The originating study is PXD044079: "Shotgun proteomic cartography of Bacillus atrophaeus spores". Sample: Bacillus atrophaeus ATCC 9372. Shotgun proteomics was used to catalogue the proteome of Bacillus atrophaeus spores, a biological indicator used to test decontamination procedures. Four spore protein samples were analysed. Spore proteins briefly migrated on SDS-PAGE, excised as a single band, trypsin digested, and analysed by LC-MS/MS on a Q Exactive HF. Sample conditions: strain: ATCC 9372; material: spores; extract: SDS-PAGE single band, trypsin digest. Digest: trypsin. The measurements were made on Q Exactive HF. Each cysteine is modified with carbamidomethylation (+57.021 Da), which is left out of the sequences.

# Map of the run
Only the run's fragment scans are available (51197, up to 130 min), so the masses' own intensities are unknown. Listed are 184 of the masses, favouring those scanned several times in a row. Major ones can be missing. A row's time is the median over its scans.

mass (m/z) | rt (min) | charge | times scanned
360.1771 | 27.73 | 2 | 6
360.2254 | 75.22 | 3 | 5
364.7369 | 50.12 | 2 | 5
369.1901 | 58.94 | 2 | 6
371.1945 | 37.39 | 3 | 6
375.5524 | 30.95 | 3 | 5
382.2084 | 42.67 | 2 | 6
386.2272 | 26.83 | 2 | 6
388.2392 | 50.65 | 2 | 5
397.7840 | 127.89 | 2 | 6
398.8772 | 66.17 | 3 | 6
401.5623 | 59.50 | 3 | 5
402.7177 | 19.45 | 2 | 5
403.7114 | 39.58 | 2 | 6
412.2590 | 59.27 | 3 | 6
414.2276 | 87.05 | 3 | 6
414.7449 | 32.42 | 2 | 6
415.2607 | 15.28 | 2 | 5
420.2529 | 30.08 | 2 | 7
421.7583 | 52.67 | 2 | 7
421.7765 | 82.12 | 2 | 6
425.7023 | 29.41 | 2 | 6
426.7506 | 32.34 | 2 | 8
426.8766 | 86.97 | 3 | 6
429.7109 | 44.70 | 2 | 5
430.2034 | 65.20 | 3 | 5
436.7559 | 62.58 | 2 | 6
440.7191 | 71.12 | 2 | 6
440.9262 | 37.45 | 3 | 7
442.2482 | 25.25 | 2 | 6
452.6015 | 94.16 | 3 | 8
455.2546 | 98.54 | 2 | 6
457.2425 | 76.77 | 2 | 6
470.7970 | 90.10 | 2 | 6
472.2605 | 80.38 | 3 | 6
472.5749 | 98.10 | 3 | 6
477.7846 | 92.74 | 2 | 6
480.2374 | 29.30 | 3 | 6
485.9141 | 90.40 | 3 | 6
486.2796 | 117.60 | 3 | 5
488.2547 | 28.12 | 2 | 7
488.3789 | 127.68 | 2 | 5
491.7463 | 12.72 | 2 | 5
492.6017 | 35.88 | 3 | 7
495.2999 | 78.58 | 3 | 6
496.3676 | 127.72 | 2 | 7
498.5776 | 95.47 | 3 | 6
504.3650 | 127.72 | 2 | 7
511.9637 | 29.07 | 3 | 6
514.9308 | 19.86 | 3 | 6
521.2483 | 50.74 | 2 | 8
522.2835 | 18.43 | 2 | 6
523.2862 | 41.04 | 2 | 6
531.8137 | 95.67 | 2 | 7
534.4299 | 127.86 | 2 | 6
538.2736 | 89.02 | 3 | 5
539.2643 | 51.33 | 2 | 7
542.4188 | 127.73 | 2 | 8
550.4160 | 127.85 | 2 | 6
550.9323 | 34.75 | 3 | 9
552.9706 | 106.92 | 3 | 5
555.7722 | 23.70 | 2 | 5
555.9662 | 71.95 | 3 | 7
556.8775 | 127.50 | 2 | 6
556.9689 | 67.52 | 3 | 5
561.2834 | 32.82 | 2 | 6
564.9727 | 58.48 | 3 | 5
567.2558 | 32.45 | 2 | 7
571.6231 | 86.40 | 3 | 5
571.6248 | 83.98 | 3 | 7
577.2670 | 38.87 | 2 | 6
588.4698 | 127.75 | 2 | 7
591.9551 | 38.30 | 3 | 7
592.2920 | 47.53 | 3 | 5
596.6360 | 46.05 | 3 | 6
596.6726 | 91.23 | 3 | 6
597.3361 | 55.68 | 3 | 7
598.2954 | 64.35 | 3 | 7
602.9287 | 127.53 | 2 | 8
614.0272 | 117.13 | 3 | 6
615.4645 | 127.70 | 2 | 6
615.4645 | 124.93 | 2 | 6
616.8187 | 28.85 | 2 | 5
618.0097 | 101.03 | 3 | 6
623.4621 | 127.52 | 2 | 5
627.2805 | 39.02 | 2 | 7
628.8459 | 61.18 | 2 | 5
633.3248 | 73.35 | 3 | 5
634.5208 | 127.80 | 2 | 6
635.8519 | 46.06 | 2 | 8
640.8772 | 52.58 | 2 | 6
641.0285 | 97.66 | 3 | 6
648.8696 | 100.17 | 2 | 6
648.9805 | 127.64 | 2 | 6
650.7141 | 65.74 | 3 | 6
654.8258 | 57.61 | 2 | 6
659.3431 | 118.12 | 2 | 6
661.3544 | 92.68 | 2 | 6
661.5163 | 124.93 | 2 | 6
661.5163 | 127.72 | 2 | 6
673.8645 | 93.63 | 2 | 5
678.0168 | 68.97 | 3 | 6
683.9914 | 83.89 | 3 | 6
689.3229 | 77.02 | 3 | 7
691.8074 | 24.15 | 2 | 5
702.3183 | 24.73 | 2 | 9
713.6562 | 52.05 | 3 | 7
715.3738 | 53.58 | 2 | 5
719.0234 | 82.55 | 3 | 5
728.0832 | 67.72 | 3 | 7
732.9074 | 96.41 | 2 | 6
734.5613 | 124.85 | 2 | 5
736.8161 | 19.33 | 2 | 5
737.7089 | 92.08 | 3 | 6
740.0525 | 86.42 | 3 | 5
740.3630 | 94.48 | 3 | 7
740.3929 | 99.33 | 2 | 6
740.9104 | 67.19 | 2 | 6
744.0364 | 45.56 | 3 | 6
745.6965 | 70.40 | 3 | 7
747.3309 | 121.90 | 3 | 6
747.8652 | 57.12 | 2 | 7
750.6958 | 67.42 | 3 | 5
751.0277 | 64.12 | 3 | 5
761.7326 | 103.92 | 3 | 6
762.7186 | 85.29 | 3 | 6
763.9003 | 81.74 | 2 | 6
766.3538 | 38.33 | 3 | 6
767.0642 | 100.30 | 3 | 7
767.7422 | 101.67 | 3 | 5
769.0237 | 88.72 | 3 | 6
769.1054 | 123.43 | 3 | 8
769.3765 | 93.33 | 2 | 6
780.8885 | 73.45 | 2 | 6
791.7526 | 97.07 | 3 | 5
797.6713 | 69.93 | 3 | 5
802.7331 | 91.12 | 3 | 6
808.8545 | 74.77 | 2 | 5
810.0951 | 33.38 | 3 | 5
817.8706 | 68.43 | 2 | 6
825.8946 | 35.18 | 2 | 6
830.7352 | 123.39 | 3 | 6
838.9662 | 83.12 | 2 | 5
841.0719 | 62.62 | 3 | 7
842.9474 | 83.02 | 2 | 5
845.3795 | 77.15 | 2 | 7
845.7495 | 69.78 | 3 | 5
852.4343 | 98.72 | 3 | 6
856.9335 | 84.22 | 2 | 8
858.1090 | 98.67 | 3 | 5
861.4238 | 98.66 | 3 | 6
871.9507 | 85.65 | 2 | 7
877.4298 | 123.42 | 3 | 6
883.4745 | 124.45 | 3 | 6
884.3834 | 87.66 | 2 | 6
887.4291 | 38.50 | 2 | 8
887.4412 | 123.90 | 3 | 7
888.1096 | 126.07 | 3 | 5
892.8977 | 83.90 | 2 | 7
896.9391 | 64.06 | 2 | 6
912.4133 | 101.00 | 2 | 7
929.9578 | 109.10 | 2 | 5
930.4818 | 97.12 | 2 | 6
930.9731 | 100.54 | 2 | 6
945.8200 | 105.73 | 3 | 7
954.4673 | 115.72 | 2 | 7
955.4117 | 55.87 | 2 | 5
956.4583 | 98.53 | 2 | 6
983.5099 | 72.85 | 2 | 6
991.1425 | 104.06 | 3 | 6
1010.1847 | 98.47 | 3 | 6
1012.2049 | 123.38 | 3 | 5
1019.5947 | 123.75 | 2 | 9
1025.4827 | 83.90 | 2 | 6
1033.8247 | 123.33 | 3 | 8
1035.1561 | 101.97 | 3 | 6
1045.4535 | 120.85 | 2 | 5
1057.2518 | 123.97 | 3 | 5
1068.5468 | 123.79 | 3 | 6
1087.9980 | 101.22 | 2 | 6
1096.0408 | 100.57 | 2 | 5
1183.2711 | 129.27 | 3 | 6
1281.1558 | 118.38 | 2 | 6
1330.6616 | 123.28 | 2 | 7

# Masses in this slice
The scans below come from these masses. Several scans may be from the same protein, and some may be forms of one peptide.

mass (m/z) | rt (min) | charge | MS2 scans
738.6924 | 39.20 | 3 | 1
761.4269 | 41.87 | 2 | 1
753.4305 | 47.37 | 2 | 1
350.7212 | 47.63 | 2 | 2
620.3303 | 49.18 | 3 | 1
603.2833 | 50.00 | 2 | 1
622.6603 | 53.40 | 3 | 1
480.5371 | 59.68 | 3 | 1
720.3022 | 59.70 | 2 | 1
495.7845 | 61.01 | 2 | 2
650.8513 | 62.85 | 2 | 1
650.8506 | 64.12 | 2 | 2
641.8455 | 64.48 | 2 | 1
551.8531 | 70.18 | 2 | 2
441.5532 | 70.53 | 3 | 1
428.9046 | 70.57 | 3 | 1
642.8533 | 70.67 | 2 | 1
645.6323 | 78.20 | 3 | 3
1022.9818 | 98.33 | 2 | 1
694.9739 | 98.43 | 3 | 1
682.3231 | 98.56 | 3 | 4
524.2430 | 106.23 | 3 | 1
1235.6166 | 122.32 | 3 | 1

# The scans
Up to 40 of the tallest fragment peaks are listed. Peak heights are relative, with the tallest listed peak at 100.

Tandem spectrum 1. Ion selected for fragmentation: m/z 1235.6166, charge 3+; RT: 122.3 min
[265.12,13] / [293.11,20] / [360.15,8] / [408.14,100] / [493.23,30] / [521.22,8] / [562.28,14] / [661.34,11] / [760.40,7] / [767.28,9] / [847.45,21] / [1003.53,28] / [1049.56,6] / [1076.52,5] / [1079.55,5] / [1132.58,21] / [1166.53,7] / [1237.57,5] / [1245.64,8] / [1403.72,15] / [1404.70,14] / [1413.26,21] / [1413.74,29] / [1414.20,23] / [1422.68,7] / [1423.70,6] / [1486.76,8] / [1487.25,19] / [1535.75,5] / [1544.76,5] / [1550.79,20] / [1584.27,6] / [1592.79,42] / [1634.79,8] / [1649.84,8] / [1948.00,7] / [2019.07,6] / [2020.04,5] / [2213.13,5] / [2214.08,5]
Putative peptide: YEDIPDFPVSTVEGHAGQLVFGTLEGVSVVAMQGR
Assignment confidence: 99%
Fragment ions: a_2 (265.12), b_2 (293.11), internal-PDF (360.15), b_3 (408.14), a_4 (493.23), b_4 (521.22), y_5 (562.28), y_6 (661.34), y_7 (760.40), y_8 (847.45), y_10 (1003.53), y_11 (1132.58), y_12 (1245.64), y_14 (1403.72), y_28-NH3++ (1404.70), y_28++ (1413.26), y_29++ (1486.76), y_30-NH3++ (1535.75), y_15 (1550.79), y_31-NH3++ (1584.27), y_31++ (1592.79), y_16 (1649.84), y_19 (1948.00), y_20 (2019.07), y_22 (2213.13)

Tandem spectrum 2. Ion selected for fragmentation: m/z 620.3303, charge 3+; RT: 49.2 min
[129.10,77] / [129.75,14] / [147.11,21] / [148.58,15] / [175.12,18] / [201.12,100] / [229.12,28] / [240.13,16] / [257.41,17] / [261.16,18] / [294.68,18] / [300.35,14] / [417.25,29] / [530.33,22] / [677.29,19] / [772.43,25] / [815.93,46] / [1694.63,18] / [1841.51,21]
Putative peptide: DLSEKEQKEEILGVNK
Assignment confidence: 90%
Fragment ions: y_1-H2O (129.10), y_1 (147.11), a_2 (201.12), b_2 (229.12), y_2 (261.16), y_4 (417.25), y_5 (530.33), y_13++ (772.43), y_14++ (815.93)

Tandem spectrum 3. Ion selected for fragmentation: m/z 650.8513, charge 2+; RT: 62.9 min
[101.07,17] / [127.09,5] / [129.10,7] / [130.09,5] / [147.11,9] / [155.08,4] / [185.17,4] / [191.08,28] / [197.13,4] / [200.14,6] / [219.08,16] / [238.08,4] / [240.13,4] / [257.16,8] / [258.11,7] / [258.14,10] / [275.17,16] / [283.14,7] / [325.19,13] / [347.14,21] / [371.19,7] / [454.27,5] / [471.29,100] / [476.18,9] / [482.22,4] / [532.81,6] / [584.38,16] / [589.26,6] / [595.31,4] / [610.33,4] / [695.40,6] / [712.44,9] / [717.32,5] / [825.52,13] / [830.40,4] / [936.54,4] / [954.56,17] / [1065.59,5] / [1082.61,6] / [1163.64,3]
Putative peptide: M(ox)AQELQIPVQK
Assignment confidence: 99%
Fragment ions: immonium Q (101.07), y_1-H2O (129.10), y_1-NH3 (130.09), y_1 (147.11), b_2-CH4SO (155.08), a_2 (191.08), internal-PV (197.13), b_2 (219.08), y_2-H2O (257.16), internal-QE (258.11), y_2-NH3 (258.14), y_2 (275.17), b_3-CH4SO (283.14), internal-PVQ (325.19), b_3 (347.14), internal-QEL (371.19), y_4-NH3 (454.27), y_4 (471.29), b_4 (476.18), y_9-H2O++ (532.81), y_5 (584.38), b_5 (589.26), y_6-NH3 (695.40), y_6 (712.44), b_6 (717.32), y_7 (825.52), b_7 (830.40), y_8-H2O (936.54), y_8 (954.56), y_9-NH3 (1065.59), y_9 (1082.61)

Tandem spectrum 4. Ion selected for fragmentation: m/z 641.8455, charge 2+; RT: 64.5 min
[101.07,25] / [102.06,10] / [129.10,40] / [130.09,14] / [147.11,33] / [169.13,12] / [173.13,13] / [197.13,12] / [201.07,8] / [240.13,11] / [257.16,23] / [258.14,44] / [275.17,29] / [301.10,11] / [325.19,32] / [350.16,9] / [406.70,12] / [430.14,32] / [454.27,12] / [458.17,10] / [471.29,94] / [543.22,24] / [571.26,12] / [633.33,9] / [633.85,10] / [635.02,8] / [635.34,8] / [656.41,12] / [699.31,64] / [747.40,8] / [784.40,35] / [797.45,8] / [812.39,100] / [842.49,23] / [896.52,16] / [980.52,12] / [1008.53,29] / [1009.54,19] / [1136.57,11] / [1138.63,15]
Compared with scan 3, this peptide measures about 18.01 Da lighter. Recurring here: scan 3's y_1, y_2 and y_4. Moved by the same mass: that scan's b_4 to 458.17, b_5 to 571.26, b_6 to 699.31, b_7 to 812.39.
Putative peptide: M(ox)AQE(-h2o)LQIPVQK
Assignment confidence: 75%
Fragment ions: immonium Q (101.07), y_1-H2O (129.10), y_1-NH3 (130.09), y_1 (147.11), internal-PV-CO (169.13), internal-PV (197.13), b_2-H2O (201.07), y_2-H2O (257.16), y_2-NH3 (258.14), y_2 (275.17), internal-PVQ (325.19), y_4-NH3 (454.27), b_4 (458.17), y_4 (471.29), b_5 (571.26), p-NH3++ (633.33), b_6 (699.31), a_7 (784.40), b_7 (812.39), a_9 (980.52), b_9 (1008.53), b_10 (1136.57)

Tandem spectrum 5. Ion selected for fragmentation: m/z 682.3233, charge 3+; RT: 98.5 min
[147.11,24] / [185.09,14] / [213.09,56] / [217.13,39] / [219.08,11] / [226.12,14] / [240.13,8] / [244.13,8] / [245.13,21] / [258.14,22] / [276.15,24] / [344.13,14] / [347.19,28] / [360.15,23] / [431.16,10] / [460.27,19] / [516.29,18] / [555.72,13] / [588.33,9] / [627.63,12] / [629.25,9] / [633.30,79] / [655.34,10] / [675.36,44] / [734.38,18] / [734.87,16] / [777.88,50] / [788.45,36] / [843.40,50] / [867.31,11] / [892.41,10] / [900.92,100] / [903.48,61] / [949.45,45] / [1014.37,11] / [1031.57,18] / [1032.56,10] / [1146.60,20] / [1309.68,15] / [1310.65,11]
Putative peptide: FPDMSSAYDKDLSQLAEK
Assignment confidence: 99%
Fragment ions: y_1 (147.11), internal-PD-CO (185.09), internal-PD (213.09), a_2 (217.13), internal-MS (219.08), internal-DK (244.13), b_2 (245.13), y_2-H2O (258.14), y_2 (276.15), internal-PDM (344.13), y_3 (347.19), b_3 (360.15), internal-PDMS (431.16), y_4 (460.27), y_9++ (516.29), y_5 (588.33), b_11++ (629.25), y_17+++ (633.30), y_6 (675.36), y_14++ (777.88), y_7 (788.45), y_15++ (843.40), y_16-NH3++ (892.41), y_16++ (900.92), y_8 (903.48), y_17++ (949.45), y_9 (1031.57), y_10 (1146.60)

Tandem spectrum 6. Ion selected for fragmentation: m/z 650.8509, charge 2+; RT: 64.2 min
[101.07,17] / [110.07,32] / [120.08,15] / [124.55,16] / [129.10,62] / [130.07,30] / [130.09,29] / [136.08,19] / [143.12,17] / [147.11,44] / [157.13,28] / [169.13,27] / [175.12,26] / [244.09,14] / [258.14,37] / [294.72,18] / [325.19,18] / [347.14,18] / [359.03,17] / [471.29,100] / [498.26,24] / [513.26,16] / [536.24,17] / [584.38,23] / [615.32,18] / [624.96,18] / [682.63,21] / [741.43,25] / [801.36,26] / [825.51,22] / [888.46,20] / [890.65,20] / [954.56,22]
The same precursor as scan 3. The peaks in common include that scan's b_3, y_1, y_4, y_5, y_7 and y_8.
Putative peptide: M(ox)AQELQIPVQK
Assignment confidence: 99%
Fragment ions: immonium Q (101.07), y_1-H2O (129.10), y_1-NH3 (130.09), y_1 (147.11), y_2-NH3 (258.14), internal-PVQ (325.19), b_3 (347.14), y_4 (471.29), y_5 (584.38), y_7 (825.51), y_8 (954.56)

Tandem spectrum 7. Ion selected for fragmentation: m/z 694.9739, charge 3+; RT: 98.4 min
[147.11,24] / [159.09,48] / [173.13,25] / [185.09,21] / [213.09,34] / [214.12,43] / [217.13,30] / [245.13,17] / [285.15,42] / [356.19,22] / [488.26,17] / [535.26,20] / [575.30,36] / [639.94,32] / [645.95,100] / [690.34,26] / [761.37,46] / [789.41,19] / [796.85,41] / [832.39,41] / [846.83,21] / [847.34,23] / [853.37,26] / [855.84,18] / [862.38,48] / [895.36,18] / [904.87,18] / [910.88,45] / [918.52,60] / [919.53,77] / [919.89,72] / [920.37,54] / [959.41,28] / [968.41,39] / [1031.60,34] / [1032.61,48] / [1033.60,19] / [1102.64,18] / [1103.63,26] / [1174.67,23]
Putative peptide: FPDMSSAYDKDLSQLAEK plus a potassium ion in place of a proton (+37.956 Da), site not determined
Assignment confidence: 40%
Fragment ions: y_1 (147.11), a_2 (217.13), b_2 (245.13), y_9++ (535.26), y_17+++ (645.95), y_14++ (796.85), y_15-H2O++ (853.37), y_15++ (862.38), b_16-H2O++ (895.36), y_16-H2O++ (910.88), y_16++ (919.89), y_17-H2O++ (959.41), y_17++ (968.41)

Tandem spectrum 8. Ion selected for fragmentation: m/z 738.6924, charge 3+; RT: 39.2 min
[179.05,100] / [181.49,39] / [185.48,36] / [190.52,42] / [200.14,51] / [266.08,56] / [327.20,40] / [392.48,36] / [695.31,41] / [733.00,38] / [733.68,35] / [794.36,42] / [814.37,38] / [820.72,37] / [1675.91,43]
Putative peptide: QVVLHNSSYTTKHPIGGESC
Assignment confidence: 60%
Fragment ions: y_1 (179.05), a_2 (200.14), y_2 (266.08), b_3 (327.20), p-NH3+++ (733.00)

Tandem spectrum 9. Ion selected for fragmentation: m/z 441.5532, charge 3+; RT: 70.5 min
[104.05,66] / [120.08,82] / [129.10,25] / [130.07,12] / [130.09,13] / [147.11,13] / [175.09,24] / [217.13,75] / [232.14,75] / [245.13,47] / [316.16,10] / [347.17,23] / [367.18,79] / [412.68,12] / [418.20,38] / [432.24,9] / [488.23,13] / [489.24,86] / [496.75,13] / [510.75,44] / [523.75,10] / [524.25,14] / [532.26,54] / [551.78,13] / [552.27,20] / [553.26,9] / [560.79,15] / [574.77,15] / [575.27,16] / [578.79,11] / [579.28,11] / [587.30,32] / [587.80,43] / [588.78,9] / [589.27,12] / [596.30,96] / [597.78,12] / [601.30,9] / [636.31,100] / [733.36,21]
Putative peptide: MAQELQIPVQK with a calcium ion in place of two protons (+37.947 Da); the site is not settled
Assignment confidence: 35%
Fragment ions: immonium M (104.05), y_1-H2O (129.10), y_1-NH3 (130.09), y_1 (147.11), a_2 (175.09), y_9-H2O++ (551.78), y_9-NH3++ (552.27), y_9++ (560.79), y_10-H2O++ (587.30), y_10-NH3++ (587.80), y_10++ (596.30)

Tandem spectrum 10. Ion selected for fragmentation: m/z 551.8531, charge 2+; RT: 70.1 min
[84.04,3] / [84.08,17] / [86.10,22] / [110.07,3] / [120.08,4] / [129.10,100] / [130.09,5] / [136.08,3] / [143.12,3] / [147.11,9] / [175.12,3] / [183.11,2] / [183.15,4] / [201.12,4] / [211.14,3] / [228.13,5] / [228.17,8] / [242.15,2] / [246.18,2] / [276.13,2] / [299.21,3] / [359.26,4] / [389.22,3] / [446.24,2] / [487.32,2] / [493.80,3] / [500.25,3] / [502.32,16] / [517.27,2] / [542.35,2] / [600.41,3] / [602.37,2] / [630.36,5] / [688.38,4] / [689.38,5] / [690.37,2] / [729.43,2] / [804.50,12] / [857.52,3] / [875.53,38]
Putative peptide: VKAGFLQLVK
Assignment confidence: 99%
Fragment ions: immonium Q-NH3 (84.04), immonium K-NH3 (84.08), immonium L/I (86.10), immonium F (120.08), y_1-H2O (129.10), y_1-NH3 (130.09), y_1 (147.11), b_2-NH3 (211.14), b_2 (228.17), internal-LQ (242.15), y_2 (246.18), internal-AGF (276.13), b_3 (299.21), y_3 (359.26), internal-FLQ (389.22), y_4 (487.32), y_9-NH3++ (493.80), y_9++ (502.32), y_5 (600.41), y_7 (804.50), b_8 (857.52), y_8 (875.53)

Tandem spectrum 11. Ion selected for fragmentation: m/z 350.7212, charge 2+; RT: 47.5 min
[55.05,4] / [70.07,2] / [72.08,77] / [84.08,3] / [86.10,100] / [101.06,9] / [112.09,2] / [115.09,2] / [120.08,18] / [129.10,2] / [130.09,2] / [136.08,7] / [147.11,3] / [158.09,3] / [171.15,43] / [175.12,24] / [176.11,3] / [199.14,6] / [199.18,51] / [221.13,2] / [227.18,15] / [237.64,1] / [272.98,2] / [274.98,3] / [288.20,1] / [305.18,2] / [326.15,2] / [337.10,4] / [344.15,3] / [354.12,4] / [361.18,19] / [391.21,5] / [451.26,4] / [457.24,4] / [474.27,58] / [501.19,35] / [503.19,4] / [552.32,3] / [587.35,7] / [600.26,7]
Putative peptide: unidentified

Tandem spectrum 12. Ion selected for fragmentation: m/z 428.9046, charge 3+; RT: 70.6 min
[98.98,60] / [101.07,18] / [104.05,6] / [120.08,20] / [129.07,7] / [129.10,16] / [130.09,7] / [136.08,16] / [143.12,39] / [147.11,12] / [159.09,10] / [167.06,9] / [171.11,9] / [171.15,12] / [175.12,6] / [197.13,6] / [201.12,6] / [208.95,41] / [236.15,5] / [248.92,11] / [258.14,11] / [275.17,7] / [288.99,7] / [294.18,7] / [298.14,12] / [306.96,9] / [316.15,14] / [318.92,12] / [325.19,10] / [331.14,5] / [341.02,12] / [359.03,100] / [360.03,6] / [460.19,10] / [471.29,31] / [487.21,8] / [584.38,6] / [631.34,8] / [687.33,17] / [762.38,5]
Against scan 6, this peptide measures about 16.00 Da lighter. The peaks in common include that scan's y_1, y_4 and y_5. Shifted by that mass: that scan's b_3 to 331.14.
Putative peptide: MAQELQIPVQK
Assignment confidence: 99%
Fragment ions: immonium Q (101.07), immonium M (104.05), y_1-H2O (129.10), y_1-NH3 (130.09), y_1 (147.11), y_4++ (236.15), y_2-NH3 (258.14), y_2 (275.17), b_3 (331.14), b_4 (460.19), y_4 (471.29), y_5 (584.38)

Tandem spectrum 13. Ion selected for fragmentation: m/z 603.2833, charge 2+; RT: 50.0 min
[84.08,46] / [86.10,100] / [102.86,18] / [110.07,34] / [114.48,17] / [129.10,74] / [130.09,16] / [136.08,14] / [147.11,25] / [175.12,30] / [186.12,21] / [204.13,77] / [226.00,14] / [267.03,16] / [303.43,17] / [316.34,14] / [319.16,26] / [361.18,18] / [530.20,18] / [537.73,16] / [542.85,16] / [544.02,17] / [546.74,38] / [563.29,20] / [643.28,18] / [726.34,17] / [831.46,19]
Putative peptide: LGDGHYMLDGK
Assignment confidence: 99%
Fragment ions: immonium K-NH3 (84.08), immonium L/I (86.10), immonium H (110.07), y_1-H2O (129.10), y_1-NH3 (130.09), immonium Y (136.08), y_1 (147.11), y_2-H2O (186.12), y_2 (204.13), y_3 (319.16), y_10-H2O++ (537.73), y_10++ (546.74), y_5 (563.29), b_6 (643.28), y_6 (726.34)

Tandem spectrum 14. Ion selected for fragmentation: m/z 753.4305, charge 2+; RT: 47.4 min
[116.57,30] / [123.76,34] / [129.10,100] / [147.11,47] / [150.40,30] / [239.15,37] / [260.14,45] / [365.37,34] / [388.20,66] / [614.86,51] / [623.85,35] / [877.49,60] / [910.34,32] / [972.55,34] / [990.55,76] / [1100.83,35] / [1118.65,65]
Putative peptide: MKQKIEQAAAFIK
Assignment confidence: 90%
Fragment ions: y_1-H2O (129.10), y_1 (147.11), b_2 (260.14), b_3 (388.20), y_11-H2O++ (614.86), y_11++ (623.85), y_8 (877.49), y_9-H2O (972.55), y_9 (990.55), y_10 (1118.65)

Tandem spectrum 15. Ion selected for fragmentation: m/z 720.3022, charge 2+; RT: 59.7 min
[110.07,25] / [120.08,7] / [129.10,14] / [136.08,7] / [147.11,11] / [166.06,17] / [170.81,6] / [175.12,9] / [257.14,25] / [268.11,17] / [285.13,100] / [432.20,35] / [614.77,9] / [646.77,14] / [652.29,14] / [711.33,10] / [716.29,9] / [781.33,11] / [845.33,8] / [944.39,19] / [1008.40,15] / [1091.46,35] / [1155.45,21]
Putative peptide: FHFYEGYSM(ox)DK
Assignment confidence: 99%
Fragment ions: immonium H (110.07), immonium F (120.08), y_1-H2O (129.10), immonium Y (136.08), y_1 (147.11), a_2 (257.14), b_2 (285.13), b_3 (432.20), y_10-CH4SO++ (614.77), y_10++ (646.77), y_6-CH4SO (652.29), y_6 (716.29), b_6 (781.33), y_7 (845.33), b_7 (944.39), y_8 (1008.40), y_9-CH4SO (1091.46), y_9 (1155.45)

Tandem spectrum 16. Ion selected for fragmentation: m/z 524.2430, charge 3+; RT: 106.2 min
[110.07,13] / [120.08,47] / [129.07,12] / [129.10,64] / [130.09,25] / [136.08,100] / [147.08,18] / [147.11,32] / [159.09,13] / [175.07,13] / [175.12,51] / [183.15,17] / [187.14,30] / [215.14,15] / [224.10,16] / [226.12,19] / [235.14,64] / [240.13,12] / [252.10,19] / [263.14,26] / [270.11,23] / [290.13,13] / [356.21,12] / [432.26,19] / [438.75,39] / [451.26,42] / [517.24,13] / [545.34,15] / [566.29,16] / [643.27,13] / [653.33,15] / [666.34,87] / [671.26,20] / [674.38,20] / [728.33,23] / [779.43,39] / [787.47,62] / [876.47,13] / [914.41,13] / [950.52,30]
Putative peptide: not identified

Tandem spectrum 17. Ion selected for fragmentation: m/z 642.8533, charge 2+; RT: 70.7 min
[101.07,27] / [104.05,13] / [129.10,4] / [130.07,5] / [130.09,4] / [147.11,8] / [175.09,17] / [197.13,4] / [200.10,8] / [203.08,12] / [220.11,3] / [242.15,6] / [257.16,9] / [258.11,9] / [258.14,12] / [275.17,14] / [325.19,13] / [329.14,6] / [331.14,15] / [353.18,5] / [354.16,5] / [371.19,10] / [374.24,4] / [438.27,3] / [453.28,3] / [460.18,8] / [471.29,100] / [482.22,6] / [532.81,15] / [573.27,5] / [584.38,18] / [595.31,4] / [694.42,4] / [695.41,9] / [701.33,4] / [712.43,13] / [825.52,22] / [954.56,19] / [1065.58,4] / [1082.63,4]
The same neutral mass as scan 12, at another charge and at about the same time. Recurring here: that scan's b_3, b_4, y_1, y_2, y_4 and y_5.
Putative peptide: MAQELQIPVQK
Assignment confidence: 99%
Fragment ions: immonium Q (101.07), immonium M (104.05), y_1-H2O (129.10), y_1-NH3 (130.09), y_1 (147.11), a_2 (175.09), internal-PV (197.13), internal-AQ (200.10), b_2 (203.08), internal-LQ (242.15), y_2-H2O (257.16), internal-QE (258.11), y_2-NH3 (258.14), y_2 (275.17), internal-PVQ (325.19), internal-AQE (329.14), b_3 (331.14), internal-QEL-H2O (353.18), internal-QEL (371.19), y_3 (374.24), internal-QIPV (438.27), y_4-H2O (453.28), b_4 (460.18), y_4 (471.29), y_9-H2O++ (532.81), b_5 (573.27), y_5 (584.38), y_6-NH3 (695.41), b_6 (701.33), y_6 (712.43), y_7 (825.52), y_8 (954.56), y_9-NH3 (1065.58), y_9 (1082.63)

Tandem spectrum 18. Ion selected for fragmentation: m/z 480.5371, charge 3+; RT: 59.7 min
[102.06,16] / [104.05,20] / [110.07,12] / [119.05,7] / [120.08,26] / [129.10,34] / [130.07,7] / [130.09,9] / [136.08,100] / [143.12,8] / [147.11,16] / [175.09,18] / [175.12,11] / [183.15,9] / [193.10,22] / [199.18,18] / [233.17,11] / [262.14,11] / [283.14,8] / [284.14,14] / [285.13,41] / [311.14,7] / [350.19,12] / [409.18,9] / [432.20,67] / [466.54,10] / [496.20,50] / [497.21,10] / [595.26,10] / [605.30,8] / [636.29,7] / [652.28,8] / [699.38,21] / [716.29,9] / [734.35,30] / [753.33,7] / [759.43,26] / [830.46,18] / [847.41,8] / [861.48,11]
Same neutral mass as scan 15, in a different charge state and at about the same time. Recurring here: that scan's b_2, b_3, y_1 and y_6.
Putative peptide: FHFYEGYSM(ox)DK
Assignment confidence: 99%
Fragment ions: immonium E (102.06), immonium M (104.05), immonium H (110.07), immonium F (120.08), y_1-H2O (129.10), y_1-NH3 (130.09), immonium Y (136.08), y_1 (147.11), y_2 (262.14), internal-FY-CO (283.14), b_2 (285.13), internal-FY (311.14), y_3 (409.18), b_3 (432.20), y_4 (496.20), b_4 (595.26), y_6 (716.29)

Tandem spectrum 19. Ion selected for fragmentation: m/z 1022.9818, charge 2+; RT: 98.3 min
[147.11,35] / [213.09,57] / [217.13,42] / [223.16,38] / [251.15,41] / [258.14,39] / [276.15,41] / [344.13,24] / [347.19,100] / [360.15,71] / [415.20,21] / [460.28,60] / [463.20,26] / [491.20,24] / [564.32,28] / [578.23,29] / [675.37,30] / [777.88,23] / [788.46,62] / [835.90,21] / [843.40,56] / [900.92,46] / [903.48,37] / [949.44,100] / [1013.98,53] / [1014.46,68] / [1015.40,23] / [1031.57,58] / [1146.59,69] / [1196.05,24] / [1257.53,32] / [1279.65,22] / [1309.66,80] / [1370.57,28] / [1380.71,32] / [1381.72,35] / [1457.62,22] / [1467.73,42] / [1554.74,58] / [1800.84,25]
The same neutral mass as scan 5, at another charge and at about the same time. The peaks in common include that scan's y_7, y_8, y_9, y_10, y_14++, y_15++, y_16++ and y_17++.
Putative peptide: FPDMSSAYDKDLSQLAEK
Assignment confidence: 99%
Fragment ions: y_1 (147.11), internal-PD (213.09), a_2 (217.13), y_2-H2O (258.14), y_2 (276.15), internal-PDM (344.13), y_3 (347.19), b_3 (360.15), y_4 (460.28), b_4 (491.20), b_5 (578.23), y_6 (675.37), y_14++ (777.88), y_7 (788.46), y_15++ (843.40), y_16++ (900.92), y_8 (903.48), y_17++ (949.44), p-H2O++ (1013.98), p-NH3++ (1014.46), y_9 (1031.57), y_10 (1146.59), y_11 (1309.66), b_12 (1370.57), y_12 (1380.71), y_12 13C (1381.72), b_13 (1457.62), y_13 (1467.73), y_14 (1554.74), y_16 (1800.84)

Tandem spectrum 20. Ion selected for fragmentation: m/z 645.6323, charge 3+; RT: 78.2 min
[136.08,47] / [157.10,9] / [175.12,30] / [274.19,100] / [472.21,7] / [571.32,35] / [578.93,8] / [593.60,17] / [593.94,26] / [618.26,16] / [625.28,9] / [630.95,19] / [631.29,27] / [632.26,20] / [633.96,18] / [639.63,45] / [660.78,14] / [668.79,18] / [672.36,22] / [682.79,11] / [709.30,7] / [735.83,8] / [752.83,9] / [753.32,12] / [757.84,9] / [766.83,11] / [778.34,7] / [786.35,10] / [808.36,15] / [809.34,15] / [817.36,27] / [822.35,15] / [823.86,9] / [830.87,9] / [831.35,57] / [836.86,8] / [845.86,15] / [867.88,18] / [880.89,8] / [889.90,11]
Putative peptide: GVYTAVTGPSYETPAEVR + a calcium ion in place of two protons (+37.947 Da) (site open)
Assignment confidence: 40%
Fragment ions: immonium Y (136.08), b_2 (157.10), y_1 (175.12), y_2 (274.19), y_5 (571.32), y_16+++ (593.60), y_16+++ 13C (593.94), p-H2O+++ (639.63), y_6 (672.36), y_14++ (757.84), y_15++ (808.36), y_16-H2O++ (880.89), y_16++ (889.90)

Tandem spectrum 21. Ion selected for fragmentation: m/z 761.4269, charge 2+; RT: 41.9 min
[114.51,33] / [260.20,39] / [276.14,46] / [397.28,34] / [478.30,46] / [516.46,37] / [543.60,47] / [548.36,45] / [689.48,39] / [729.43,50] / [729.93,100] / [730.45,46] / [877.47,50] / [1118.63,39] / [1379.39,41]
Putative peptide: M(ox)KQKIEQAAAFIK
Assignment confidence: 90%
Fragment ions: y_2 (260.20), b_2 (276.14), y_4 (478.30), p-CH4SO++ (729.43), y_8 (877.47)

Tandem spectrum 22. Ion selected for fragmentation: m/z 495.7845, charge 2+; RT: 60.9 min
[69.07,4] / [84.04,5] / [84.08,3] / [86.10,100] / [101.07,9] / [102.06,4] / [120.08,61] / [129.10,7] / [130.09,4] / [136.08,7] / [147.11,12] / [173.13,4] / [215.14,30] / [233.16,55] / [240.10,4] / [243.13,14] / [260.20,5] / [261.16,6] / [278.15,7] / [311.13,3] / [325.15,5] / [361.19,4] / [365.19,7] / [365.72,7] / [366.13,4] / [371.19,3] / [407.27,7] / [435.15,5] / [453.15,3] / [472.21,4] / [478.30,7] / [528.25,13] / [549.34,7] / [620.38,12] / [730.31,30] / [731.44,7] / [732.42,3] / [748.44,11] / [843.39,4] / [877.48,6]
Relative to scan 21, the neutral mass is about 531.28 Da lighter. Shared peaks include that scan's y_2, y_4 and y_8.
Putative peptide: IEQAAAFIK
Assignment confidence: 99%
Fragment ions: immonium E-H2O (84.04), immonium K-NH3 (84.08), immonium L/I (86.10), immonium Q (101.07), immonium E (102.06), immonium F (120.08), y_1-H2O (129.10), y_1-NH3 (130.09), y_1 (147.11), a_2 (215.14), b_2 (243.13), y_2 (260.20), internal-AAAF (361.19), b_3 (371.19), y_3 (407.27), y_4 (478.30), y_5 (549.34), y_6 (620.38), y_7 (748.44), y_8 (877.48)
Probable second peptide in the scan: FISDYSMK, 2+, precursor 495.73. Ions: b_2 (261.16), y_2 (278.15), y_3 (365.19), y_4 (528.25), y_6 (730.31), y_7 (843.39)

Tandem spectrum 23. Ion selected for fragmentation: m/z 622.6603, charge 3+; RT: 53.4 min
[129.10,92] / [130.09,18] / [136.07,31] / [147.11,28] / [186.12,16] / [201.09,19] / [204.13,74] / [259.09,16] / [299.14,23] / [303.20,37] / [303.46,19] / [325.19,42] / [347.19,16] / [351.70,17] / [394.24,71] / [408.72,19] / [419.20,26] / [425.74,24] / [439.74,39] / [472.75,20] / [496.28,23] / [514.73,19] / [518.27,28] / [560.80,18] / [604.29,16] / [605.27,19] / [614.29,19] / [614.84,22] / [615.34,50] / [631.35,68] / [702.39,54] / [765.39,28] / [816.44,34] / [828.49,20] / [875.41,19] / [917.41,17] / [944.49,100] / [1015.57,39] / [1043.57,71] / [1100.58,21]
Putative peptide: KLQHEELLEAAEQKEA
Assignment confidence: 90%
Fragment ions: y_2-H2O (201.09), y_3 (347.19), b_7++ (439.74), b_8++ (496.28), b_9++ (560.80), y_5 (604.29), b_6 (765.39), y_8 (875.41)

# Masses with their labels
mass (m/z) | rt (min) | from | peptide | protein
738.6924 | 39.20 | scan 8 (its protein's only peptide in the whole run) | QVVLHNSSYTTKHPIGGESC (uncertain) | fliW, if the peptide is right (rests on one peptide)
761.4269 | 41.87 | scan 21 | M(ox)KQKIEQAAAFIK | Purine nucleoside phosphorylase (A0ABN3ZAJ5)
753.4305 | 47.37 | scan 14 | MKQKIEQAAAFIK | Purine nucleoside phosphorylase (A0ABN3ZAJ5)
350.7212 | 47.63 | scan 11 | unknown | -
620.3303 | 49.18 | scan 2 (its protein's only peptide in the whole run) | DLSEKEQKEEILGVNK | Polysaccharide deacetylase (A0ABN3ZCL5) (rests on one peptide)
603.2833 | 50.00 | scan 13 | LGDGHYMLDGK | Transporter or sensor (A0ABM5LUU9)
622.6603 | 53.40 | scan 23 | KLQHEELLEAAEQKEA | Transporter or sensor (A0ABM5LUU9)
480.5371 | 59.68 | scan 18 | FHFYEGYSM(ox)DK | Purine nucleoside phosphorylase (A0ABN3ZAJ5)
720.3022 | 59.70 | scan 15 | FHFYEGYSM(ox)DK | Purine nucleoside phosphorylase (A0ABN3ZAJ5)
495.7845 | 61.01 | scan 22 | IEQAAAFIK | Purine nucleoside phosphorylase (A0ABN3ZAJ5)
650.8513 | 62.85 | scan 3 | M(ox)AQELQIPVQK | Purine nucleoside phosphorylase (A0ABN3ZAJ5)
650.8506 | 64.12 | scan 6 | M(ox)AQELQIPVQK | Purine nucleoside phosphorylase (A0ABN3ZAJ5)
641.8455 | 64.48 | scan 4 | M(ox)AQE(-h2o)LQIPVQK (uncertain) | Purine nucleoside phosphorylase (A0ABN3ZAJ5), if the peptide is right
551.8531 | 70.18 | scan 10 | VKAGFLQLVK | Purine nucleoside phosphorylase (A0ABN3ZAJ5)
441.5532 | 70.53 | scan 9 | MAQELQIPVQK with a calcium ion in place of two protons (+37.947 Da) (unlocalised) (only a guess) | Purine nucleoside phosphorylase (A0ABN3ZAJ5), if the peptide is right
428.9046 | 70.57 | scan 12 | MAQELQIPVQK | Purine nucleoside phosphorylase (A0ABN3ZAJ5)
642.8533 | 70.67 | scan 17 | MAQELQIPVQK | Purine nucleoside phosphorylase (A0ABN3ZAJ5)
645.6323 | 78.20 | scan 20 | GVYTAVTGPSYETPAEVR, carrying a calcium ion in place of two protons (+37.947 Da) at an undetermined site (only a guess) | Purine nucleoside phosphorylase (A0ABN3ZAJ5), if the peptide is right
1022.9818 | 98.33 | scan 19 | FPDMSSAYDKDLSQLAEK | Purine nucleoside phosphorylase (A0ABN3ZAJ5)
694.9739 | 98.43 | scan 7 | FPDMSSAYDKDLSQLAEK plus a potassium ion in place of a proton (+37.956 Da), site not determined (only a guess) | Purine nucleoside phosphorylase (A0ABN3ZAJ5), if the peptide is right
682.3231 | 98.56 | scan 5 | FPDMSSAYDKDLSQLAEK | Purine nucleoside phosphorylase (A0ABN3ZAJ5)
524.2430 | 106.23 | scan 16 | unknown | -
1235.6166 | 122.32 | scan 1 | YEDIPDFPVSTVEGHAGQLVFGTLEGVSVVAMQGR | Purine nucleoside phosphorylase (A0ABN3ZAJ5)

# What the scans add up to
- Scans 1, 3, 5, 6, 10, 12, 14, 15, 17, 18, 19, 21 and 22: 7 peptides of Purine nucleoside phosphorylase (BATR1942_10025, A0ABN3ZAJ5). These scans cover residues 1-13, 45-90, 151-179 and 255-264 of its 271 residues. Scans 4, 7, 9 and 20 may belong here too.
- Scans 13 and 23: 2 peptides of Transporter or sensor (BATR1942_02405, A0ABM5LUU9). These scans cover residues 356-366 and 429-444 of its 444 residues.